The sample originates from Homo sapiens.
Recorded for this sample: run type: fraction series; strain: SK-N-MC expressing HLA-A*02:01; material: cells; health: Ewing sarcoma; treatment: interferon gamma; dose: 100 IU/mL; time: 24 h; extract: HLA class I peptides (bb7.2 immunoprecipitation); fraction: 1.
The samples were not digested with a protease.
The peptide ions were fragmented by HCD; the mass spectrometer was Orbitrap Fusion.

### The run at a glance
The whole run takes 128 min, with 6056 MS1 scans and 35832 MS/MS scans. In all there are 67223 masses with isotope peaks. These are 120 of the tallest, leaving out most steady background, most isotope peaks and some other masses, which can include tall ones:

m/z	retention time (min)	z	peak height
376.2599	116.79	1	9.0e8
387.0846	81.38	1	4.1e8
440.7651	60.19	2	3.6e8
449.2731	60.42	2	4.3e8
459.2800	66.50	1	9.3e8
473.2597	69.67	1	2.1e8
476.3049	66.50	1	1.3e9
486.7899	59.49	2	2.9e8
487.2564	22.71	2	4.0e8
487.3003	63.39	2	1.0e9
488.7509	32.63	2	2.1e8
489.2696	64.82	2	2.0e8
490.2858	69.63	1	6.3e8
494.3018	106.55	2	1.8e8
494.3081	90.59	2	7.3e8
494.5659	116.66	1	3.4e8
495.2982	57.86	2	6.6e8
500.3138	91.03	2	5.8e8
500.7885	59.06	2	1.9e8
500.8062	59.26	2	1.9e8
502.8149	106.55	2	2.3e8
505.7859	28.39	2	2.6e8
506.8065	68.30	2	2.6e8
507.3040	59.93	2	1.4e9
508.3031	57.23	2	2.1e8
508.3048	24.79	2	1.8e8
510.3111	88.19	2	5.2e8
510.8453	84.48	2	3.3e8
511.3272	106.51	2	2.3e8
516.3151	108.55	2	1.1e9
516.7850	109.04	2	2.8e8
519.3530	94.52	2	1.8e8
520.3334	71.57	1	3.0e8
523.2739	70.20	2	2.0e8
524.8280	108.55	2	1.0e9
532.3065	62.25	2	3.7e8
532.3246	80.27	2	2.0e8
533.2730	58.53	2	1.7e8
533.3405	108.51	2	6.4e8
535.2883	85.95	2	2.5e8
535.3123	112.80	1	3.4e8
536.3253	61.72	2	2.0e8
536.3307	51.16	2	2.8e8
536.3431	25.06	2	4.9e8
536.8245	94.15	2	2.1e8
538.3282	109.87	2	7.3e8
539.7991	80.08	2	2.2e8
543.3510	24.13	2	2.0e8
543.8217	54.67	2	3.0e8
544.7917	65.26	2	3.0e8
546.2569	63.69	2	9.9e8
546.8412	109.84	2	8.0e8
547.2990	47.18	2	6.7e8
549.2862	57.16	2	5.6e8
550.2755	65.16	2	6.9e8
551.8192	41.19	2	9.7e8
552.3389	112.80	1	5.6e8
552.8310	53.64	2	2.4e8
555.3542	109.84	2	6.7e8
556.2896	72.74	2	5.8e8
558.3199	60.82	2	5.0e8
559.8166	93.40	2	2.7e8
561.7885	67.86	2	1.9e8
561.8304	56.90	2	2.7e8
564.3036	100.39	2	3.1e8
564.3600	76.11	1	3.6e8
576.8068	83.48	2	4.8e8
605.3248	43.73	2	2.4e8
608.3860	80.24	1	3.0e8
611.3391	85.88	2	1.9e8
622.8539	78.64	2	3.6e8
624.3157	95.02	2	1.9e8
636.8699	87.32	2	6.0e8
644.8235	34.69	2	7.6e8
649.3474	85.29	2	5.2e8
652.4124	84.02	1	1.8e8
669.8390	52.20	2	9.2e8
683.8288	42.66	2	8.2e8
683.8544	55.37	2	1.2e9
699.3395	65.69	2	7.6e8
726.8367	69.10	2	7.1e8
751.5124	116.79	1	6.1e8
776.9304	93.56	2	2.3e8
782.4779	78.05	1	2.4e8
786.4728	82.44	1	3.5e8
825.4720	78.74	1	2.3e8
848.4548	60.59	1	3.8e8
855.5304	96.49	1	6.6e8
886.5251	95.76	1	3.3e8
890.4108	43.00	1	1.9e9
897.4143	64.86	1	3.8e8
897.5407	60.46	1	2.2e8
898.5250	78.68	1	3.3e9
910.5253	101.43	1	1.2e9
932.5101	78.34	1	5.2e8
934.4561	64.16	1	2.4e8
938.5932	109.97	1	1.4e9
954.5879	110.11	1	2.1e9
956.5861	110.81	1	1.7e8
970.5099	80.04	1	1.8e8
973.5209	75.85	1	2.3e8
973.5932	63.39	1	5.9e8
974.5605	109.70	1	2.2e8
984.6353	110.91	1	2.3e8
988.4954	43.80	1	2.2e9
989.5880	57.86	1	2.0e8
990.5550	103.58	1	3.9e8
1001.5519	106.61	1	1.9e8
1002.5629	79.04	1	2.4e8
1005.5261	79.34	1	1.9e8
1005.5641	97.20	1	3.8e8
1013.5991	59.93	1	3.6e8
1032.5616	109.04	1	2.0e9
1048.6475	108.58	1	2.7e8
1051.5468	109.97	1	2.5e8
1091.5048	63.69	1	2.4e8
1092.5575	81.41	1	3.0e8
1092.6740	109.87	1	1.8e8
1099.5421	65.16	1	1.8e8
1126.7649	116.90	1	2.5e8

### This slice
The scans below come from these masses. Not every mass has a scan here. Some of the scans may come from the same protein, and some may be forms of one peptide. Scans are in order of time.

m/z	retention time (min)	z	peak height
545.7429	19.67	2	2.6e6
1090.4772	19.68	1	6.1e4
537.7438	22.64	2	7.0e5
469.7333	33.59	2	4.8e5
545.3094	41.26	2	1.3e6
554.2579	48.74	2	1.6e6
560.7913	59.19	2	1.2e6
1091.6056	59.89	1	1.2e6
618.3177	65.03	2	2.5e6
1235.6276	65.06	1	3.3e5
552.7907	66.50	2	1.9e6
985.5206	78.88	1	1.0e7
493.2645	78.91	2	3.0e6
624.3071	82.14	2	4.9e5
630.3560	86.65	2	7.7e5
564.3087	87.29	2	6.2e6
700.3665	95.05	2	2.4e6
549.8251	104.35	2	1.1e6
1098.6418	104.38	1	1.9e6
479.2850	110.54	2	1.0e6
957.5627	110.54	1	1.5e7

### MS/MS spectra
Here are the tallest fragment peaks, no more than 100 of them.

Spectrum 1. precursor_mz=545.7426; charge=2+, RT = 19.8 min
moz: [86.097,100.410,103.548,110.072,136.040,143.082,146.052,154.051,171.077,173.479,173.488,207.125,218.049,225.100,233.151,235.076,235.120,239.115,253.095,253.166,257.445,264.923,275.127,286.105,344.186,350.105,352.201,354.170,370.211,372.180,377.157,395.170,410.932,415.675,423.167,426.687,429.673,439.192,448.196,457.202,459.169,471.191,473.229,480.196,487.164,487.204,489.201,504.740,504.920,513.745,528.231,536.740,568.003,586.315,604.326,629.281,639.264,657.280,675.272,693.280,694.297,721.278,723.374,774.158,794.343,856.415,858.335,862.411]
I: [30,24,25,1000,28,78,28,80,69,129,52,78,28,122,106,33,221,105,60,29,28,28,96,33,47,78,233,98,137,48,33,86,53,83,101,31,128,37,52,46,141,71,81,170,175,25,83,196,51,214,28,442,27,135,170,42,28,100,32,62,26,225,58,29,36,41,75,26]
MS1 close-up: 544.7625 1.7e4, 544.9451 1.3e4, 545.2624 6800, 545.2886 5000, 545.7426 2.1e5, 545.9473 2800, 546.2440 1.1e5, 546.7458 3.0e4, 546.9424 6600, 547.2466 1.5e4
Possible peptides:
1. SM[Oxidation]DHPHHTL | high, 99%
Protein: Serine-protein kinase ATM (ATM, Q13315)
Fragment ions: 110.072: Imm-H, 536.740: p-18(2+), 352.201: y3-18, 721.278: b6, 235.120: internal-HP, 513.745: p-64(2+), 487.164: b4, 480.196: b8(2+), 604.326: y5, 459.169: a4, 370.211: y3, 586.315: y5-18, 429.673: b7(2+), 225.100: internal-DH-28, 233.151: y2, 239.115: internal-HT, 423.167: b4-64, 657.280: b6-64, 275.127: internal-HH, 473.229: internal-PHHT, 350.105: b3, 207.125: internal-HP-28, 858.335: b7, 471.191: b8-18(2+), 171.077: b2-64, 693.280: a6, 253.095: internal-DH, 723.374: y6-18, 372.180: internal-HPH, 856.415: y7, 794.343: b7-64, 235.076: b2, 286.105: b3-64, 86.097: Imm-L/I

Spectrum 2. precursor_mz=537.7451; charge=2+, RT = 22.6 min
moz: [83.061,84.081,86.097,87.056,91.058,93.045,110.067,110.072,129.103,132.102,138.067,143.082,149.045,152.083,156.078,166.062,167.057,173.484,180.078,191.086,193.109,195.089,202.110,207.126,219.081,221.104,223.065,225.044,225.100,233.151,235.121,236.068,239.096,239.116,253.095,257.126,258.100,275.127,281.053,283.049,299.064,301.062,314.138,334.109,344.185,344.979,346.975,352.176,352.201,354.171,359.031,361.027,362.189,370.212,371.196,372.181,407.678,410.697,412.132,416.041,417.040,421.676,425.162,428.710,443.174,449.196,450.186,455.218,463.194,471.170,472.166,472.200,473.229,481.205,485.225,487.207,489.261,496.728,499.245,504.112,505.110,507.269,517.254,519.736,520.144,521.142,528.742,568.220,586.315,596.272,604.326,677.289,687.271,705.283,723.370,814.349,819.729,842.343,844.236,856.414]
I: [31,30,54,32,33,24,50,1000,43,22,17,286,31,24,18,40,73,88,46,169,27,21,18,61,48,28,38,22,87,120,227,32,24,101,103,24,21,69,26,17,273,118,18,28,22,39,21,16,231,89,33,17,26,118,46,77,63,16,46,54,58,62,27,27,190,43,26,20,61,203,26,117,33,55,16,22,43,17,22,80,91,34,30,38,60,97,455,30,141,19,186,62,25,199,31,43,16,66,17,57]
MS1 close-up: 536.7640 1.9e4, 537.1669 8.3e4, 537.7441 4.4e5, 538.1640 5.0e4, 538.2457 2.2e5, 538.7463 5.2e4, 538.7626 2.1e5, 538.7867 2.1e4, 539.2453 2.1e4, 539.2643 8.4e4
Against scan 1, the neutral mass is about 16.00 Da lighter. The peaks in common include that scan's y2, y3, y5 and y7. Shifted by that mass: scan 1's b2 to 219.081, b3 to 334.109, b4 to 471.170, b6 to 705.283, b7 to 842.343.
Possible peptides:
1. SMDHPHHTL | high, 99%
Protein: Serine-protein kinase ATM (ATM, Q13315)
Fragment ions: 110.072: Imm-H, 528.742: p-18(2+), 352.201: y3-18, 235.121: internal-HP, 471.170: b4, 705.283: b6, 443.174: a4, 604.326: y5, 191.086: a2, 586.315: y5-18, 233.151: y2, 370.212: y3, 472.200: b8(2+), 253.095: internal-DH, 239.116: internal-HT, 225.100: internal-DH-28, 372.181: internal-HPH, 275.127: internal-HH, 842.343: b7, 677.289: a6, 421.676: b7(2+), 207.126: internal-HP-28, 463.194: b8-18(2+), 856.414: y7, 86.097: Imm-L/I, 219.081: b2, 371.196: y6(2+), 814.349: a7, 489.261: y4-18, 507.269: y4, 473.229: internal-PHHT, 723.370: y6-18, 568.220: b5, 221.104: internal-HT-18, 334.109: b3, 428.710: y7(2+), 362.189: y6-18(2+), 687.271: b6-18, 132.102: y1, 487.207: internal-DHPH, 485.225: y8-18(2+)

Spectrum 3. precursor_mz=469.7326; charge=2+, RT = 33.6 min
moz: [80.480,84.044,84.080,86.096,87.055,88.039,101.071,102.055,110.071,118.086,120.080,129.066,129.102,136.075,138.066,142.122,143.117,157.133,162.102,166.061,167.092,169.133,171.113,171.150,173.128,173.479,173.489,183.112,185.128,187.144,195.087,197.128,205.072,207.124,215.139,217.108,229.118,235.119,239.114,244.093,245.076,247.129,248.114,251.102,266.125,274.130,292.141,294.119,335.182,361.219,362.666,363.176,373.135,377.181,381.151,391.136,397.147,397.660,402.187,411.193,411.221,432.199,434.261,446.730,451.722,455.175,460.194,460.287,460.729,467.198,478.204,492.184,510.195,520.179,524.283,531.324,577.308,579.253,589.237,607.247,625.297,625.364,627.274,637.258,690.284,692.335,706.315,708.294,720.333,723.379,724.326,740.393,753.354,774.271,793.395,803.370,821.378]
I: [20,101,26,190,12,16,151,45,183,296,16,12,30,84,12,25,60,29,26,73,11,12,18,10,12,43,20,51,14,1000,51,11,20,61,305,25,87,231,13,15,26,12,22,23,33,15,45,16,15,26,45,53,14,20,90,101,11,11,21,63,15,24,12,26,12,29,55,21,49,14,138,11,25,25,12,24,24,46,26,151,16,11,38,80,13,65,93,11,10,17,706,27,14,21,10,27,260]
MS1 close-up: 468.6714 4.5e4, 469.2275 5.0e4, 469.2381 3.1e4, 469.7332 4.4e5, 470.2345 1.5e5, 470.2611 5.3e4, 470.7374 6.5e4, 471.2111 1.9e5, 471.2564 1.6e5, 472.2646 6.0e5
Possible peptides:
1. TLPHGADEV | high, 98%
Protein: Zinc finger protein 644 (ZNF644, Q9H582)
Fragment ions: 187.144: a2, 724.326: y7, 215.139: b2, 118.086: y1, 821.378: b8, 235.119: internal-PH, 86.096: Imm-L/I, 110.071: Imm-H, 101.071: internal-GA-28, 607.247: internal-PHGADE, 478.204: internal-PHGAD, 84.044: Imm-E-18, 706.315: y7-18, 381.151: internal-HGAD, 229.118: y2-18, 692.335: b7, 411.193: b8(2+), 207.124: internal-PH-28, 363.176: internal-PHGA, 195.087: internal-HG, 460.729: p-18(2+), 102.055: Imm-E, 362.666: y7(2+), 292.141: internal-PHG, 627.274: y6, 266.125: internal-HGA, 803.370: b8-18, 245.076: internal-DE, 577.308: b6, 402.187: b8-18(2+), 88.039: Imm-D, 244.093: internal-GAD, 373.135: internal-GADE, 247.129: y2, 129.066: internal-GA, 197.128: b2-18, 167.092: internal-HG-28

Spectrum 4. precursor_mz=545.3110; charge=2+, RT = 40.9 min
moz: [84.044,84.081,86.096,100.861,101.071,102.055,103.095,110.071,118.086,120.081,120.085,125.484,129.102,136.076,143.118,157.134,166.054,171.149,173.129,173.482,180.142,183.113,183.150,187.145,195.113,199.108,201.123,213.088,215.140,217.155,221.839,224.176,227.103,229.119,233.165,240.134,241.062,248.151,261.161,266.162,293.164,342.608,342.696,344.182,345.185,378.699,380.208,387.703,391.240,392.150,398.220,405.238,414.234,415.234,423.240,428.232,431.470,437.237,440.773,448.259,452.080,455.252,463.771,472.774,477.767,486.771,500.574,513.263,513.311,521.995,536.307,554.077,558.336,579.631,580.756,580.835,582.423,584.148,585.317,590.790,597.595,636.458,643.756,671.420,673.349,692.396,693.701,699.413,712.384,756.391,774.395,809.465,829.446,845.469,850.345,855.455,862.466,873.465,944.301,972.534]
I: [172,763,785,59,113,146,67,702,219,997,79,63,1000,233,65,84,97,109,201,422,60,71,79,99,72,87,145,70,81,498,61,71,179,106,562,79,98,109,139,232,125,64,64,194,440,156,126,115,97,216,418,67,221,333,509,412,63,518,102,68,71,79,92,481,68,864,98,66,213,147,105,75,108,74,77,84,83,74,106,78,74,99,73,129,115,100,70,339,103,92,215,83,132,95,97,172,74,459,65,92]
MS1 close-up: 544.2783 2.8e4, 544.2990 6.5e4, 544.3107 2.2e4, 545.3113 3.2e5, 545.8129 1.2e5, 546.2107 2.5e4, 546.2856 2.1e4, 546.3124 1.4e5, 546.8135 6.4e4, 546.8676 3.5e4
Possible peptides:
1. FLHKM[Oxidation]TVVV | high, 99%
Protein: Zinc finger protein 644 (ZNF644, Q9H582)
Fragment ions: 120.081: Imm-F, 486.771: b8(2+), 86.096: Imm-L/I, 84.081: Imm-K-17, 110.071: Imm-H, 233.165: a2, 437.237: b7(2+), 217.155: y2, 873.465: b7, 398.220: b3, 428.232: b7-18(2+), 415.234: y7(2+), 266.162: internal-HK, 118.086: y1, 774.395: b6, 513.311: p-64(2+), 173.129: internal-TV-28, 855.455: b7-18, 378.699: b6-18(2+), 201.123: internal-TV, 261.161: b2, 380.208: b3-18, 387.703: b6(2+), 673.349: b5, 536.307: p-18(2+), 692.396: y6, 845.469: a7, 972.534: b8, 756.391: b6-18, 809.465: b7-64, 183.113: internal-TV-18, 477.767: b8-18(2+)

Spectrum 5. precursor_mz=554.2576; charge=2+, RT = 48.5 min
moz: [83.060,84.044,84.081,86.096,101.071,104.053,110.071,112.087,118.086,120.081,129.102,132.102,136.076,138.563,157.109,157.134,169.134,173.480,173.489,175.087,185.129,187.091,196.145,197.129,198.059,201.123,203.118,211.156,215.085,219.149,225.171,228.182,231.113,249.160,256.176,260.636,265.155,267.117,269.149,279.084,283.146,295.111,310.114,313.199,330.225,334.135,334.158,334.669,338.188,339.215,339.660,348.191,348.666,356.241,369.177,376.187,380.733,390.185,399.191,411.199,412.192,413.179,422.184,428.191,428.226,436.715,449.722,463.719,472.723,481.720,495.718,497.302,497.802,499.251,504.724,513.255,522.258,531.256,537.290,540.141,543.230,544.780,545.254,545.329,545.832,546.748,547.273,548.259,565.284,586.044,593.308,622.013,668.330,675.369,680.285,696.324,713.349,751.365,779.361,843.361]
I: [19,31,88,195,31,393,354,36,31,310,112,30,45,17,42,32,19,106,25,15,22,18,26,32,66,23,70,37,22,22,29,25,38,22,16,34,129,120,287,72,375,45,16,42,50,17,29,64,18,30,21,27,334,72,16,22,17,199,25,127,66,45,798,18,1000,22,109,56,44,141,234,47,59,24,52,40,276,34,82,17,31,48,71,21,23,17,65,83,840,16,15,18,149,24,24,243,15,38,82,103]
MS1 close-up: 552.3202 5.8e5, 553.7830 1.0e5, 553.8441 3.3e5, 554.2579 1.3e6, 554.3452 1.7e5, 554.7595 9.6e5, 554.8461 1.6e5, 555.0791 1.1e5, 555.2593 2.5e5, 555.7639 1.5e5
Possible peptides:
1. RVGDHMM[Oxidation]FV | high, 99%
Protein: Midnolin (MIDN, Q504T8)
Fragment ions: 428.226: b4, 565.284: b5, 422.184: b7(2+), 104.053: Imm-M, 283.146: b5(2+), 110.071: Imm-H, 348.666: b6(2+), 120.081: Imm-F, 522.258: p-64(2+), 696.324: b6, 495.718: b8(2+), 668.330: a6, 265.155: y2, 411.199: b4-17, 267.117: internal-M[Oxidation]F-28, 843.361: b7, 548.259: b5-17, 779.361: b7-64, 537.290: a5, 279.084: internal-MM[Oxidation], 545.254: p-18(2+), 412.192: y3, 547.273: b5-18, 413.179: b7-18(2+), 295.111: internal-M[Oxidation]F, 313.199: b3, 112.087: Imm-R-17, 118.086: y1, 543.230: y4, 348.191: y3-64, 228.182: a2, 680.285: y5, 339.660: b6-18(2+), 256.176: b2, 310.114: internal-GDH

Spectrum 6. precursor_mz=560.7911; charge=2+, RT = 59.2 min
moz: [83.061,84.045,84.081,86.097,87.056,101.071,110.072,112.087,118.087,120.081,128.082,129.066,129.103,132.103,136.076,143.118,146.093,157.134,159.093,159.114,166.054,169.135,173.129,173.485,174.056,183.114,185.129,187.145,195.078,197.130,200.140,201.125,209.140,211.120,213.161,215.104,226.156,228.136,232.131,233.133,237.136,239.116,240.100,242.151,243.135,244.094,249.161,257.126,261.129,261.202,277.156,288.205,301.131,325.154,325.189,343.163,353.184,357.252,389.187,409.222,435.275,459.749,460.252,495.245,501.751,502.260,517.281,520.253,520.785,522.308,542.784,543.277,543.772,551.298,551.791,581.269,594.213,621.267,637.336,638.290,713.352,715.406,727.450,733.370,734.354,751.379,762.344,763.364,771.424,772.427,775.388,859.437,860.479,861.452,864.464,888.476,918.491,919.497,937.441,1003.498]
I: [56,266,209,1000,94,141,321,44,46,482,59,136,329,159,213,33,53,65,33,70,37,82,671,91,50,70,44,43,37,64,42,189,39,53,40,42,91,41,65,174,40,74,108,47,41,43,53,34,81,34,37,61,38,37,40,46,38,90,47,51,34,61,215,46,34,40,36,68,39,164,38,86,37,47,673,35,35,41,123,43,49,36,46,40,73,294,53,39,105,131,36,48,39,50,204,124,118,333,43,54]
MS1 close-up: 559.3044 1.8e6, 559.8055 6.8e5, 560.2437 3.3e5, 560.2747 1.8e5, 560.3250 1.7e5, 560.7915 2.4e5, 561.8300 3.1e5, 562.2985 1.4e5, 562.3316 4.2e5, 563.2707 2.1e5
Possible peptides:
1. QQINDSFRL | high, 99%
Protein: Enhancer of mRNA-decapping protein 4 (EDC4, Q6P2E9)
Fragment ions: 86.097: Imm-L/I, 551.791: p-18(2+), 120.081: Imm-F, 751.379: y6, 84.045: Imm-Q-17, 864.464: y7, 522.308: y4, 132.103: y1, 101.071: a1, 637.336: y5, 240.100: b2-17, 87.056: Imm-N, 239.116: b2-18, 734.354: y6-17, 288.205: y2, 343.163: internal-IND, 495.245: b8(2+), 112.087: Imm-R-17, 733.370: y6-18, 353.184: b3-17, 581.269: b5-18, 435.275: y3, 257.126: b2

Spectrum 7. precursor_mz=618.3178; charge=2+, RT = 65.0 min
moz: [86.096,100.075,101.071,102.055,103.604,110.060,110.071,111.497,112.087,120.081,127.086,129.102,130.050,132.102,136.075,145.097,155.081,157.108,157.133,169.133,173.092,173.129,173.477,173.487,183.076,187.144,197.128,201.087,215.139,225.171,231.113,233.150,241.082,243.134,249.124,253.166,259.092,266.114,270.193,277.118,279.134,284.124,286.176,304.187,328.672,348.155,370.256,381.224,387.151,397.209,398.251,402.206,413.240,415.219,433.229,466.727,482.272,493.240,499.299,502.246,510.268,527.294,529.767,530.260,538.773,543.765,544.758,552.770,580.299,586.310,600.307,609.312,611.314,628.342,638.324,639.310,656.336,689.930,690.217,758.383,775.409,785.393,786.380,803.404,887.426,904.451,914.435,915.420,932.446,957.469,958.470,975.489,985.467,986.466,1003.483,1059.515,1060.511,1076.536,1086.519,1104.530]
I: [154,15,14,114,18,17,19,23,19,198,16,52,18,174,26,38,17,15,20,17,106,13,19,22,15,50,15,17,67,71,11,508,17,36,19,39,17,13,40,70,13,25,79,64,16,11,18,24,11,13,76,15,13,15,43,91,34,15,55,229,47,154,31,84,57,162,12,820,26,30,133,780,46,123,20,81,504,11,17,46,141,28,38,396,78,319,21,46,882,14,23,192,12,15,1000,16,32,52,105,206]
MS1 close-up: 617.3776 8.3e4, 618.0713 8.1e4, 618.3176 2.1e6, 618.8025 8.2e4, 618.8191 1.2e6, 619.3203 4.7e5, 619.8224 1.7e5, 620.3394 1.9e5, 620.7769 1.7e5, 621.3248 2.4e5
Possible peptides:
1. RLQEEFEATL | high, 99%
Protein: Mitoguardin 1 (MIGA1, Q8NAN2)
Fragment ions: 1003.483: b8, 932.446: b7, 552.770: b9(2+), 609.312: p-18(2+), 233.150: y2, 656.336: b5, 803.404: b6, 904.451: a7, 502.246: b8(2+), 1104.530: b9, 120.081: Imm-F, 975.489: a8, 132.102: y1, 543.765: b9-18(2+), 527.294: b4, 86.096: Imm-L/I, 775.409: a6, 628.342: a5, 102.055: Imm-E, 173.092: internal-AT, 1086.519: b9-18, 466.727: b7(2+), 639.310: b5-17, 286.176: y3-18, 398.251: b3, 277.118: internal-EF, 215.139: y2-18, 304.187: y3, 499.299: a4, 1076.536: a9, 510.268: b4-17, 915.420: b7-17, 433.229: y4, 270.193: b2, 253.166: b2-17, 145.097: internal-AT-28, 786.380: b6-17, 785.393: b6-18, 580.299: y5, 381.224: b3-17, 914.435: b7-18, 638.324: b5-18, 249.124: internal-EF-28, 112.087: Imm-R-17, 370.256: a3, 201.087: internal-EA, 241.082: internal-EE-18, 155.081: internal-AT-18, 259.092: internal-EE, 328.672: b5(2+), 183.076: internal-EA-18, 415.219: y4-18, 986.466: b8-17, 493.240: b8-18(2+), 402.206: b6(2+), 101.071: Imm-Q, 985.467: b8-18, 348.155: internal-FEA, 387.151: internal-QEE

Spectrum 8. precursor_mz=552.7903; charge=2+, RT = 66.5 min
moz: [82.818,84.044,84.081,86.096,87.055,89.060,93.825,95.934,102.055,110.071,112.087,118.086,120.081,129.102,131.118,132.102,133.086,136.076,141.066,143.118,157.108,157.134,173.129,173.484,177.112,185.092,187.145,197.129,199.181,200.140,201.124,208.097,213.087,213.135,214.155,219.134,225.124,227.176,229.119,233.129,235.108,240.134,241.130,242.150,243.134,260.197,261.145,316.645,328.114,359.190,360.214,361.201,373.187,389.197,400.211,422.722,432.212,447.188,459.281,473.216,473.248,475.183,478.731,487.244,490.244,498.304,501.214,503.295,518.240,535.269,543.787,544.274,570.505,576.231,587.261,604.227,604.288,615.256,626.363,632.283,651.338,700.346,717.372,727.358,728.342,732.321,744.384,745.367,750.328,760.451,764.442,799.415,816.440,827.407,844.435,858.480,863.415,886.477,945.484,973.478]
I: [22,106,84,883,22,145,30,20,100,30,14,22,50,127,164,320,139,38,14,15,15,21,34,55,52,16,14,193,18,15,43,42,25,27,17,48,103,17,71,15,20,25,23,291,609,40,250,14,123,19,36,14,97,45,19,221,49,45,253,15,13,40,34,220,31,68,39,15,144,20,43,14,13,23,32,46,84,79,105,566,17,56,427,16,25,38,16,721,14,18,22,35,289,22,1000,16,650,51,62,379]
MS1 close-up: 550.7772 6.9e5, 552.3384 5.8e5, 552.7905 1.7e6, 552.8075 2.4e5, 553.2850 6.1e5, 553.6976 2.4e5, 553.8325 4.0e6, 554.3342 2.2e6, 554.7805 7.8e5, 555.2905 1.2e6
Possible peptides:
1. RTMENLVEL | high, 99%
Protein: Tubby-related protein 3 (TULP3, O75386)
Fragment ions: 844.435: b7, 86.096: Imm-L/I, 745.367: b6, 243.134: y2-18, 632.283: b5, 717.372: a6, 973.478: b8, 132.102: y1, 816.440: a7, 261.145: y2, 422.722: b7(2+), 487.244: b8(2+), 518.240: b4, 84.044: Imm-E-18, 102.055: Imm-E, 373.187: b6(2+), 604.288: a5, 615.256: b5-17, 229.119: internal-VE, 945.484: a8, 389.197: b3, 201.124: internal-VE-28, 543.787: p-18(2+), 501.214: b4-17, 360.214: y3, 478.731: b8-17(2+), 490.244: a4, 728.342: b6-17, 241.130: b2-17, 87.055: Imm-N, 827.407: b7-17, 727.358: b6-18, 361.201: a3, 544.274: p-17(2+), 112.087: Imm-R-17, 316.645: b5(2+)

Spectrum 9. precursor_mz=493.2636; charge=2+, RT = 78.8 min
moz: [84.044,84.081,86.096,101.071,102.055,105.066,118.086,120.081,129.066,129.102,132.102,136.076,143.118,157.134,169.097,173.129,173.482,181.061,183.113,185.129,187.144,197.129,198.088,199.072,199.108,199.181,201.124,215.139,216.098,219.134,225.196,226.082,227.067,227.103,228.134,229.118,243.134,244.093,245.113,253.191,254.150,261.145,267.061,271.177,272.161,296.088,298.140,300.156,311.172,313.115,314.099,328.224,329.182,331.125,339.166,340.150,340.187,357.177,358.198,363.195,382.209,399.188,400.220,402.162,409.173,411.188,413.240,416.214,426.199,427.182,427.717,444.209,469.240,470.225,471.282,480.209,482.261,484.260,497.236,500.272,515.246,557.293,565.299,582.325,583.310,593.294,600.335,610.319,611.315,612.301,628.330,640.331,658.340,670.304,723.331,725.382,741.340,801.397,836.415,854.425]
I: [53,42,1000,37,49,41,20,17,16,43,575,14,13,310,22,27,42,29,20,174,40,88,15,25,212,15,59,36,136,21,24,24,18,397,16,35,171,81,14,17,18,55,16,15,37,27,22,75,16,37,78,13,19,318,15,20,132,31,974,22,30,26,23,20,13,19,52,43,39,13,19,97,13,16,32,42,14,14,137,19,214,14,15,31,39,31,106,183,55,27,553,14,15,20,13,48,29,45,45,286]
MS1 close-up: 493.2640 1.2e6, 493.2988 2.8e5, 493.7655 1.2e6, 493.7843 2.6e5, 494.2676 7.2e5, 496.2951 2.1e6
Possible peptides:
1. ALSQDIPEI | high, 99%
Protein: Enhancer of mRNA-decapping protein 4 (EDC4, Q6P2E9)
Fragment ions: 86.096: Imm-L/I, 358.198: y3, 132.102: y1, 628.330: b6, 227.103: internal-PE, 331.125: internal-SQD, 157.134: a2, 854.425: b8, 515.246: b5, 199.108: internal-PE-28, 610.319: b6-18, 185.129: b2, 243.134: y2-18, 497.236: b5-18, 216.098: internal-SQ, 340.187: y3-18, 600.335: a6, 444.209: internal-LSQD, 244.093: internal-QD, 201.124: internal-LS, 261.145: y2, 84.044: Imm-E-18, 102.055: Imm-E, 725.382: b7, 836.415: b8-18, 801.397: y7, 272.161: b3, 313.115: internal-SQD-18, 101.071: Imm-Q, 229.118: internal-DI, 471.282: y4, 357.177: internal-QDI, 382.209: b4-18, 173.129: internal-LS-28, 400.220: b4, 183.113: internal-LS-18, 329.182: internal-LSQ, 254.150: b3-18, 311.172: internal-LSQ-18, 198.088: internal-SQ-18, 484.260: p-18(2+)

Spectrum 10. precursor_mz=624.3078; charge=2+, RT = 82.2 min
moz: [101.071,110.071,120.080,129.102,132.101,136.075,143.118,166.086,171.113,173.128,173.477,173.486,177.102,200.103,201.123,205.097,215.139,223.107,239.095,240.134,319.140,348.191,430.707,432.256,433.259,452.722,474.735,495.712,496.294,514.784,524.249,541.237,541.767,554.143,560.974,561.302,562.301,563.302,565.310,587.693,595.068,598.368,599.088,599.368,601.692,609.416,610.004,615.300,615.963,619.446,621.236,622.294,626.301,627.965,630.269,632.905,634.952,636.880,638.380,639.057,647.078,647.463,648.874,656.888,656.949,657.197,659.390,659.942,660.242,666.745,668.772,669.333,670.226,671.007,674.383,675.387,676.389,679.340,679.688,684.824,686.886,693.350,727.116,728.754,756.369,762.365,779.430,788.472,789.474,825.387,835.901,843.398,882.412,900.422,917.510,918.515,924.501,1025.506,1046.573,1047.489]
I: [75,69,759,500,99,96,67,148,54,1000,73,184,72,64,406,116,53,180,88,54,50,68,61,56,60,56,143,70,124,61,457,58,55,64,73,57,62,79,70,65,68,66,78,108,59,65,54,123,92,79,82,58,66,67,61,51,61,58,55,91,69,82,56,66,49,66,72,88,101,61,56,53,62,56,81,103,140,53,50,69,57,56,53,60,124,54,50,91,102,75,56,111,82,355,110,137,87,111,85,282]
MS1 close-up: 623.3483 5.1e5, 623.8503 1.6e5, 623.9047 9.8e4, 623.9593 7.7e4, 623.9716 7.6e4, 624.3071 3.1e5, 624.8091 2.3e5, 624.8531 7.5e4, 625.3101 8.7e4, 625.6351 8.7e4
Possible peptides:
1. SLFGSSKNGFGF | high, 99%
Protein: Terminal uridylyltransferase 7 (TUT7, Q5VYS8)
Fragment ions: 173.128: a2, 120.080: Imm-F, 524.249: y10(2+), 201.123: b2, 900.422: y9, 1047.489: y10, 223.107: y2, 166.086: y1, 756.369: y7, 615.300: p-18(2+), 205.097: y2-18, 843.398: y8, 1025.506: b10, 882.412: y9-18, 825.387: y8-18, 348.191: b3, 541.237: y5, 541.767: b11(2+), 669.333: y6, 319.140: internal-NGF

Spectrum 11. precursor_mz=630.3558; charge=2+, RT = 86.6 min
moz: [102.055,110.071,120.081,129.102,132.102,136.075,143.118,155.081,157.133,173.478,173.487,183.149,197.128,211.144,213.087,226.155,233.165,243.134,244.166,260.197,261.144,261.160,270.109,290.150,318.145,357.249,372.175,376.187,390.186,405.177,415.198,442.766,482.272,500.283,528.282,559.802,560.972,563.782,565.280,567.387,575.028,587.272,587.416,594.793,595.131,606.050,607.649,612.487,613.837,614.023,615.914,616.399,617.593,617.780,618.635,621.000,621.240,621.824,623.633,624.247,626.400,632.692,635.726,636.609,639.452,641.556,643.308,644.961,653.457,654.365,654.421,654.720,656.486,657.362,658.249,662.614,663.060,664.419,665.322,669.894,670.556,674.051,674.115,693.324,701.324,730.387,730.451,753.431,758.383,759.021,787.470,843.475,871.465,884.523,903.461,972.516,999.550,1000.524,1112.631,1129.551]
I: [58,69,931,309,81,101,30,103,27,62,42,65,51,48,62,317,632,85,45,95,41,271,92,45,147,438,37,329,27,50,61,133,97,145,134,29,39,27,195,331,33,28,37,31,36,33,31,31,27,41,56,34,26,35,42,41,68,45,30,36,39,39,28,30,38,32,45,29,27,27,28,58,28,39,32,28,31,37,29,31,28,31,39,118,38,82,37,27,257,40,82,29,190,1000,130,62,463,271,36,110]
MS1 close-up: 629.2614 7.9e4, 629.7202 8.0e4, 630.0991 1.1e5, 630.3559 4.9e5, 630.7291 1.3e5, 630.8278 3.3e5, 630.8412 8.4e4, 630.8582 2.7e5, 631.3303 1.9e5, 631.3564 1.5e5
Possible peptides:
1. FLDPGYPLPKL | high, 99%
Protein: Zinc finger protein 449 (ZNF449, Q6P9G9)
Fragment ions: 884.523: y8, 120.081: Imm-F, 233.165: a2, 999.550: y9, 357.249: y3, 567.387: y5, 376.187: b3, 226.155: internal-PK, 261.160: b2, 318.145: internal-PGY, 500.283: y9(2+), 528.282: internal-PGYPL, 442.766: y8(2+), 903.461: b8, 693.324: b6, 155.081: internal-PG, 136.075: Imm-Y, 260.197: y2, 270.109: internal-DPG, 787.470: y7, 132.102: y1, 183.149: internal-PL-28, 213.087: internal-DP, 415.198: internal-PGYP, 211.144: internal-PL, 730.451: y6, 1112.631: y10

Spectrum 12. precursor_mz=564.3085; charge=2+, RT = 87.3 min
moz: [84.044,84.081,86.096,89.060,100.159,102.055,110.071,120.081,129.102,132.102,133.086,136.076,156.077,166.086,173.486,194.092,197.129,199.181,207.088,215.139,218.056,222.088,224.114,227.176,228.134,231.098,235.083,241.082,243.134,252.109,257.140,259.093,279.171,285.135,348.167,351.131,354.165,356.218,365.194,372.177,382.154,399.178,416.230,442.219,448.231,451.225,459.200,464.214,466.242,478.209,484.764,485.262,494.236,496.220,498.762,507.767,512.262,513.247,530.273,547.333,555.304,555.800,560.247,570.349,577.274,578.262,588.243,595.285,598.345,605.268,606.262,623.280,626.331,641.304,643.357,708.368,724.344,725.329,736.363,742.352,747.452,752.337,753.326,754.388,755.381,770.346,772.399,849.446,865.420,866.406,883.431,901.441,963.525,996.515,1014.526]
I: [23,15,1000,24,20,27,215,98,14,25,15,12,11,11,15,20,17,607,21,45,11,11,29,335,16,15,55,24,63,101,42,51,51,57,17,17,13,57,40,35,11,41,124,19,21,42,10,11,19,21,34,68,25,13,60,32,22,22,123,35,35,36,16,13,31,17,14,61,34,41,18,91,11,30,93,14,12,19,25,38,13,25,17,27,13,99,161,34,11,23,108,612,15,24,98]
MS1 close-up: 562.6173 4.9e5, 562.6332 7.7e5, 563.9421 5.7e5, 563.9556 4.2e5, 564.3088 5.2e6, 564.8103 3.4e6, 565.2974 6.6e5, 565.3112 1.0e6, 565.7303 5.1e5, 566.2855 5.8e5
Possible peptides:
1. LLEEINHFL | high, 99%
Protein: Serine-protein kinase ATM (ATM, Q13315)
Fragment ions: 86.096: Imm-L/I, 901.441: y7, 199.181: a2, 227.176: b2, 110.071: Imm-H, 772.399: y6, 416.230: y3, 530.273: y4, 883.431: y7-18, 252.109: internal-NH, 1014.526: y8, 120.081: Imm-F, 643.357: y5, 485.262: b4, 243.134: internal-LE, 498.762: b8(2+), 285.135: internal-HF, 356.218: b3, 279.171: y2, 259.093: internal-EE, 215.139: internal-LE-28, 451.225: y7(2+), 257.140: internal-HF-28, 399.178: internal-NHF, 365.194: internal-INH, 555.800: p-17(2+), 555.304: p-18(2+), 372.177: internal-LEE, 849.446: b7, 598.345: b5, 507.767: y8(2+), 224.114: internal-NH-28, 754.388: y6-18, 102.055: Imm-E, 132.102: y1, 494.236: internal-EINH, 996.515: b8, 241.082: internal-EE-18, 84.044: Imm-E-18, 512.262: y4-18, 513.247: y4-17, 442.219: y7-18(2+), 228.134: internal-IN, 231.098: internal-EE-28, 354.165: internal-LEE-18, 570.349: a5, 626.331: y5-17

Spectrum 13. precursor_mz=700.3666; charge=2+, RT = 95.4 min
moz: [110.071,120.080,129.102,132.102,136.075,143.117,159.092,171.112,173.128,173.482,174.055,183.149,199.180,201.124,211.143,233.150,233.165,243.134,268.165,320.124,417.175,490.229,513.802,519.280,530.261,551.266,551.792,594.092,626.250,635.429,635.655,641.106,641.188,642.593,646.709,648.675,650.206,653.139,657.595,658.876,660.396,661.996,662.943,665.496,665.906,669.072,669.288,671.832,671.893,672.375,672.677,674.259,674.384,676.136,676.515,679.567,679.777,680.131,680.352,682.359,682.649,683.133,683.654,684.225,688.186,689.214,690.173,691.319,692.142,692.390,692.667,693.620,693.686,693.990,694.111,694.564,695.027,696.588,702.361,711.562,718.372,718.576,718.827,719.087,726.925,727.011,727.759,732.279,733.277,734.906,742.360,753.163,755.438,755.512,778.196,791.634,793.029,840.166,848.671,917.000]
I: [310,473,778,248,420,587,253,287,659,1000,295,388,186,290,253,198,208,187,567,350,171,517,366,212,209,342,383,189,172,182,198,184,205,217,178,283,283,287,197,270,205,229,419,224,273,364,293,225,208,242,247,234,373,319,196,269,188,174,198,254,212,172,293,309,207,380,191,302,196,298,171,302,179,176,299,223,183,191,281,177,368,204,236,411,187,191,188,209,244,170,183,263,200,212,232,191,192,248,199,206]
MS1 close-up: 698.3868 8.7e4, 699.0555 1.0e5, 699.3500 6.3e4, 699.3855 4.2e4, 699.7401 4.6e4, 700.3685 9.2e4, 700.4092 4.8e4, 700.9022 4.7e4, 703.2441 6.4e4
Possible peptides: not identified

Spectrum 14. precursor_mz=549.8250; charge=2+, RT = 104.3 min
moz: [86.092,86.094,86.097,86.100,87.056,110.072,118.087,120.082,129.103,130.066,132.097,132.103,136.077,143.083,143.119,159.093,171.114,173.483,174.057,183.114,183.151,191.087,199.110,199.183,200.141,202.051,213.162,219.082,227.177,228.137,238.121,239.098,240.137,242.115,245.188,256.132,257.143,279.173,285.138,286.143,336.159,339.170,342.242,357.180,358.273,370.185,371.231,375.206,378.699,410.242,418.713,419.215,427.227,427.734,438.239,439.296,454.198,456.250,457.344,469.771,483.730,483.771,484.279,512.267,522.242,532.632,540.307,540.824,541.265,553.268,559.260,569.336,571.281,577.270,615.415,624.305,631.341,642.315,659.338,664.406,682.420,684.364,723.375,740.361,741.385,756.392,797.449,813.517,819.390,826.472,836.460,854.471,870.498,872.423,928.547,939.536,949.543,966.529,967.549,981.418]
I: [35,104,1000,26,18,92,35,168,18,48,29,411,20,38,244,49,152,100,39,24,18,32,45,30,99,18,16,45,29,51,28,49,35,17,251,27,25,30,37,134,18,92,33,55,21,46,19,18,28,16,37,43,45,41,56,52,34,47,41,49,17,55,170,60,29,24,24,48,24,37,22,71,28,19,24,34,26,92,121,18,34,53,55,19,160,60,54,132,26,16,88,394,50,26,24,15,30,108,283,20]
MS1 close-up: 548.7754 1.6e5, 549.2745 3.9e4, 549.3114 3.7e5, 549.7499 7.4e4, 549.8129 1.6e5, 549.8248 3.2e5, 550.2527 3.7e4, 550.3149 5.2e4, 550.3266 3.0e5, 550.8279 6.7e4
Possible peptides:
1. GLDPTGTVILL | high, 99%
Protein: Superkiller complex protein 2 (SKIC2, Q15477)
Fragment ions: 86.097: Imm-L/I, 132.103: y1, 854.471: b9, 967.549: b10, 245.188: y2, 143.119: a2, 741.385: b8, 171.114: b2, 286.143: b3, 813.517: y8, 642.315: b7, 836.460: b9-18, 569.336: internal-PTGTVI, 357.180: internal-PTGT, 723.375: b8-18, 540.824: p-18(2+), 456.250: internal-PTGTV, 199.110: internal-PT, 457.344: y4, 624.305: b7-18, 949.543: b10-18, 227.177: y2-18, 238.121: internal-PTG-18, 256.132: internal-PTG, 541.265: b6, 615.415: y6, 928.547: y9, 358.273: y3, 371.231: internal-GTVI, 213.162: internal-VI, 826.472: a9
Likely interfering peptide: NLFHFPPLI (2+), giving 228.137: b2, 342.242: y3, 375.206: b3, 439.296: y4, 512.267: b4, 659.338: b5, 756.392: b6, 870.498: y7, 966.529: b8

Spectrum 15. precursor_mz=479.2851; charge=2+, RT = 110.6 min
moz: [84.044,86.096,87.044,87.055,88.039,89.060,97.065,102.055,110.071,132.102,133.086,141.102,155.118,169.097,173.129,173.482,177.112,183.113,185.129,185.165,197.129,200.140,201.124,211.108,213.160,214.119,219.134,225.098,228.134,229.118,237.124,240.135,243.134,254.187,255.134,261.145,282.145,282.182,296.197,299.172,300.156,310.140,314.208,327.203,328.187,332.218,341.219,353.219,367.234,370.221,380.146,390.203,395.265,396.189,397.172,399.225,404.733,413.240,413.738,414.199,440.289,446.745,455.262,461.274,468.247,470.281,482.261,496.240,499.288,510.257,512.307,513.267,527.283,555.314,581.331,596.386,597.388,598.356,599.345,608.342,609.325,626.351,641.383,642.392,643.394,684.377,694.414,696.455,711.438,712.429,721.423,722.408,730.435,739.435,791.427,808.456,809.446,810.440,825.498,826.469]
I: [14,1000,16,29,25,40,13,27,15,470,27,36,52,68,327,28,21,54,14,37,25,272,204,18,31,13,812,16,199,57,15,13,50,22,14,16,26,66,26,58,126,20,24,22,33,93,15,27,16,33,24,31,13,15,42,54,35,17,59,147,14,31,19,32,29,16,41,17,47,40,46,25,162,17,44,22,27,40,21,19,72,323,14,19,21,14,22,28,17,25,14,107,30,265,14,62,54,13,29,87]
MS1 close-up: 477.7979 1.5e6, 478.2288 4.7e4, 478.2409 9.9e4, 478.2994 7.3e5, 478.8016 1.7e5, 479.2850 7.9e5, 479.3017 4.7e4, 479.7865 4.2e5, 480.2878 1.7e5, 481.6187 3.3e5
Possible peptides:
1. NLADLVISI | high, 99%
Protein: Terminal uridylyltransferase 7 (TUT7, Q5VYS8)
Fragment ions: 86.096: Imm-L/I, 219.134: y2, 132.102: y1, 626.351: b6, 200.140: a2, 739.435: b7, 201.124: y2-18, 228.134: b2, 527.283: b5, 414.199: b4, 300.156: internal-LAD, 722.408: b7-17, 332.218: y3, 826.469: b8, 609.325: b6-17, 808.456: b8-18, 299.172: b3, 229.118: internal-DL, 399.225: internal-ADLV, 809.446: b8-17, 499.288: a5, 397.172: b4-17, 510.257: b5-17, 598.356: a6, 185.165: internal-LV-28, 328.187: internal-DLV, 213.160: internal-LV, 730.435: y7, 87.055: a1, 282.145: b3-17, 88.039: Imm-D, 712.429: y7-18, 314.208: y3-18, 608.342: b6-18, 211.108: b2-17, 711.438: a7, 413.240: internal-LADL, 470.281: p-18(2+), 396.189: b4-18, 185.129: internal-LA, 641.383: y6-18, 721.423: b7-18

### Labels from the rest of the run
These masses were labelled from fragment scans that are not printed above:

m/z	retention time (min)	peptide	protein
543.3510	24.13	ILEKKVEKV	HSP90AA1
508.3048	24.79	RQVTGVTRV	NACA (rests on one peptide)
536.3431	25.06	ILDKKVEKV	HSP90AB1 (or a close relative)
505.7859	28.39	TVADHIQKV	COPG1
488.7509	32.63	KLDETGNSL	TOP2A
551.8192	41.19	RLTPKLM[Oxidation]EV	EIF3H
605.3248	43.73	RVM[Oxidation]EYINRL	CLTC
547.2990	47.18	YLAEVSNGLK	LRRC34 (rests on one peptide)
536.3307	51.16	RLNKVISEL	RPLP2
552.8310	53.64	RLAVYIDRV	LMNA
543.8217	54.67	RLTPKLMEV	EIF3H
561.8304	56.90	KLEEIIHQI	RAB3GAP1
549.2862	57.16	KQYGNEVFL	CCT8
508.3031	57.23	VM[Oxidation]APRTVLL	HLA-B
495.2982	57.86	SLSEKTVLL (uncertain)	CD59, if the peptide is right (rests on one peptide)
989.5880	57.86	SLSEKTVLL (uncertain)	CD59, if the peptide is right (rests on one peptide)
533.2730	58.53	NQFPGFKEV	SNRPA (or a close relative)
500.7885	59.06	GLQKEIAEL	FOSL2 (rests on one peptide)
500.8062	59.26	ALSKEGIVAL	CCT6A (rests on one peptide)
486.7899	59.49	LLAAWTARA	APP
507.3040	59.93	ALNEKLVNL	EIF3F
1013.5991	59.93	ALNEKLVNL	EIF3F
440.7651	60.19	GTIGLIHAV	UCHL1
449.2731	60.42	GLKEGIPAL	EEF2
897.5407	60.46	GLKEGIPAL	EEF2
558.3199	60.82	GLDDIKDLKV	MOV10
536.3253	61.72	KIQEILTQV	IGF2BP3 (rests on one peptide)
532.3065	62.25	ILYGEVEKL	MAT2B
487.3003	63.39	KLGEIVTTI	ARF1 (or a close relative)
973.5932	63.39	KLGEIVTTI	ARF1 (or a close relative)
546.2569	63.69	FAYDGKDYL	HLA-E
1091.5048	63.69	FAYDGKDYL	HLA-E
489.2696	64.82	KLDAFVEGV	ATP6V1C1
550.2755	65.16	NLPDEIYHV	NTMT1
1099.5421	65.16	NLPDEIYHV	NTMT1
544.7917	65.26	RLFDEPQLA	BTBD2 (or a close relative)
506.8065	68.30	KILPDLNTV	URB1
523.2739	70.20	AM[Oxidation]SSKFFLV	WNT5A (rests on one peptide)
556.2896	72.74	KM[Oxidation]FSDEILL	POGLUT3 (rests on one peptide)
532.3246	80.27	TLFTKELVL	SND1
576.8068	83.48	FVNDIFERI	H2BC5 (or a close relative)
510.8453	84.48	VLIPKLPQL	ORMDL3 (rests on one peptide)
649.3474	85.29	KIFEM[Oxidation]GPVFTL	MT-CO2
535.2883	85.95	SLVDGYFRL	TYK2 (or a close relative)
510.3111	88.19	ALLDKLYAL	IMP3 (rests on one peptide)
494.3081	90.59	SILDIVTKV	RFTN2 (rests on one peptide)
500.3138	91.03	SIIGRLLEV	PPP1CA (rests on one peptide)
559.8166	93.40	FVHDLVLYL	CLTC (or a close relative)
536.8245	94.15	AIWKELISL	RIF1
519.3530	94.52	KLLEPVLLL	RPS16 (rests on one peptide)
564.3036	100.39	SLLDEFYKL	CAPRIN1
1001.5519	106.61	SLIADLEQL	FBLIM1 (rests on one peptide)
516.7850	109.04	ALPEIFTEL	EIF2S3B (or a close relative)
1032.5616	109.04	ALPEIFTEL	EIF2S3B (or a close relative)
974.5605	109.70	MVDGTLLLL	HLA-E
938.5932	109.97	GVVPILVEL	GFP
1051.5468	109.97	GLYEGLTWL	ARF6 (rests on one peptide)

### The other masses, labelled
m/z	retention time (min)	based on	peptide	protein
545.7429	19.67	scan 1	SM[Oxidation]DHPHHTL	ATM
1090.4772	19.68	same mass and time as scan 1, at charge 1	SM[Oxidation]DHPHHTL	ATM
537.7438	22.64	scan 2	SMDHPHHTL	ATM
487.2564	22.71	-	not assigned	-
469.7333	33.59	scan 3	TLPHGADEV	ZNF644
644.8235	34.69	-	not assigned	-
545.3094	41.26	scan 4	FLHKM[Oxidation]TVVV	ZNF644
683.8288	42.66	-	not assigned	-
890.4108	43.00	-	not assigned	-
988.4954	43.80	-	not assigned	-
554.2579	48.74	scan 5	RVGDHMM[Oxidation]FV	MIDN
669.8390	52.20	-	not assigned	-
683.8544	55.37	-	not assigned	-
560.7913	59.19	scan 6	QQINDSFRL	EDC4
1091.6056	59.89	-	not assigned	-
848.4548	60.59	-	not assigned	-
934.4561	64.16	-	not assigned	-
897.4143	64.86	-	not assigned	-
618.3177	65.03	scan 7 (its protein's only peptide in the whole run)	RLQEEFEATL	MIGA1 (rests on one peptide)
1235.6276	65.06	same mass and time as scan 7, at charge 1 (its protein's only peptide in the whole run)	RLQEEFEATL	MIGA1 (rests on one peptide)
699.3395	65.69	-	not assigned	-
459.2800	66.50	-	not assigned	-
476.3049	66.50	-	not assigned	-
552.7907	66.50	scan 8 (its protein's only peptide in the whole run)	RTMENLVEL	TULP3 (rests on one peptide)
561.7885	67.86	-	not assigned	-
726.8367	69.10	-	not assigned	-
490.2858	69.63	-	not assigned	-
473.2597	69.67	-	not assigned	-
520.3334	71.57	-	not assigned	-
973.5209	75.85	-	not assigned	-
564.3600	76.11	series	probably an ethoxylated polymer, one of a series with steps of C2H4O	-
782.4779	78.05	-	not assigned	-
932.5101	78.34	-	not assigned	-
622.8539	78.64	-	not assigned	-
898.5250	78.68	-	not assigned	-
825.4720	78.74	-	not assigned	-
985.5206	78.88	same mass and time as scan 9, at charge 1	ALSQDIPEI	EDC4
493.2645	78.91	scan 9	ALSQDIPEI	EDC4
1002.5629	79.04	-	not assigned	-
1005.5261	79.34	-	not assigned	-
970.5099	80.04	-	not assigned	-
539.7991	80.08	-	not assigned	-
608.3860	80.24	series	probably an ethoxylated polymer, one of a series with steps of C2H4O	-
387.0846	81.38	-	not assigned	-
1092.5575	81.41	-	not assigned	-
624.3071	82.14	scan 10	SLFGSSKNGFGF	TUT7
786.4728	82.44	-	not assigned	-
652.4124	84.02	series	probably an ethoxylated polymer, one of a series with steps of C2H4O	-
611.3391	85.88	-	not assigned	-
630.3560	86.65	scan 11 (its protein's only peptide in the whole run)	FLDPGYPLPKL	ZNF449 (rests on one peptide)
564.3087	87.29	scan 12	LLEEINHFL	ATM
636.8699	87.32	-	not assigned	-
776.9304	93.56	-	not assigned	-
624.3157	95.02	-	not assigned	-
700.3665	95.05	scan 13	not assigned	-
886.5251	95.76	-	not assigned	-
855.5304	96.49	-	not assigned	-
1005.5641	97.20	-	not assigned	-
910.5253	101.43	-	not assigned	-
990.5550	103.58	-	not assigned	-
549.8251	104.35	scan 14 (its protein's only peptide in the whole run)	GLDPTGTVILL	SKIC2 (rests on one peptide)
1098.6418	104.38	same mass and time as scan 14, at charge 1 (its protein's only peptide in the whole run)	GLDPTGTVILL	SKIC2 (rests on one peptide)
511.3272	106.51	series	probably an ethoxylated polymer, one of a series with steps of C2H4O	-
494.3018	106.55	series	probably an ethoxylated polymer, one of a series with steps of C2H4O	-
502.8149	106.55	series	probably an ethoxylated polymer, one of a series with steps of C2H4O	-
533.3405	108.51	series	probably an ethoxylated polymer, one of a series with steps of C2H4O	-
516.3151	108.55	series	probably an ethoxylated polymer, one of a series with steps of C2H4O	-
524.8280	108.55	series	probably an ethoxylated polymer, one of a series with steps of C2H4O	-
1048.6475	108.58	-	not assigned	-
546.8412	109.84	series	probably an ethoxylated polymer, one of a series with steps of C2H4O	-
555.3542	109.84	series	probably an ethoxylated polymer, one of a series with steps of C2H4O	-
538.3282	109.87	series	probably an ethoxylated polymer, one of a series with steps of C2H4O	-
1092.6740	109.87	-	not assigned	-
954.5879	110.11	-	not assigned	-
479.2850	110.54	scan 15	NLADLVISI	TUT7
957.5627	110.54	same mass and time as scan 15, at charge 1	NLADLVISI	TUT7
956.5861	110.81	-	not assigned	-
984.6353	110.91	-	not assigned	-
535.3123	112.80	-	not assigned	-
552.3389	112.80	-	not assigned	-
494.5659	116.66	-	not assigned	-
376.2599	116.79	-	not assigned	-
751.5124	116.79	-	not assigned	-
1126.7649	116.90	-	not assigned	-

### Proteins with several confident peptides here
- Scans 1, 2 and 12: 2 peptides of Serine-protein kinase ATM (ATM, Q13315). These scans cover residues 1590-1598 and 2549-2557 of its 3056 residues.
- Scans 3 and 4: 2 peptides of Zinc finger protein 644 (ZNF644, Q9H582). These scans cover residues 832-840 and 1250-1258 of its 1327 residues.
- Scans 6 and 9: 2 peptides of Enhancer of mRNA-decapping protein 4 (EDC4, Q6P2E9). These scans cover residues 739-747 and 1135-1143 of its 1401 residues.
- Scans 10 and 15: 2 peptides of Terminal uridylyltransferase 7 (TUT7, Q5VYS8). These scans cover residues 567-575 and 1043-1054 of its 1495 residues.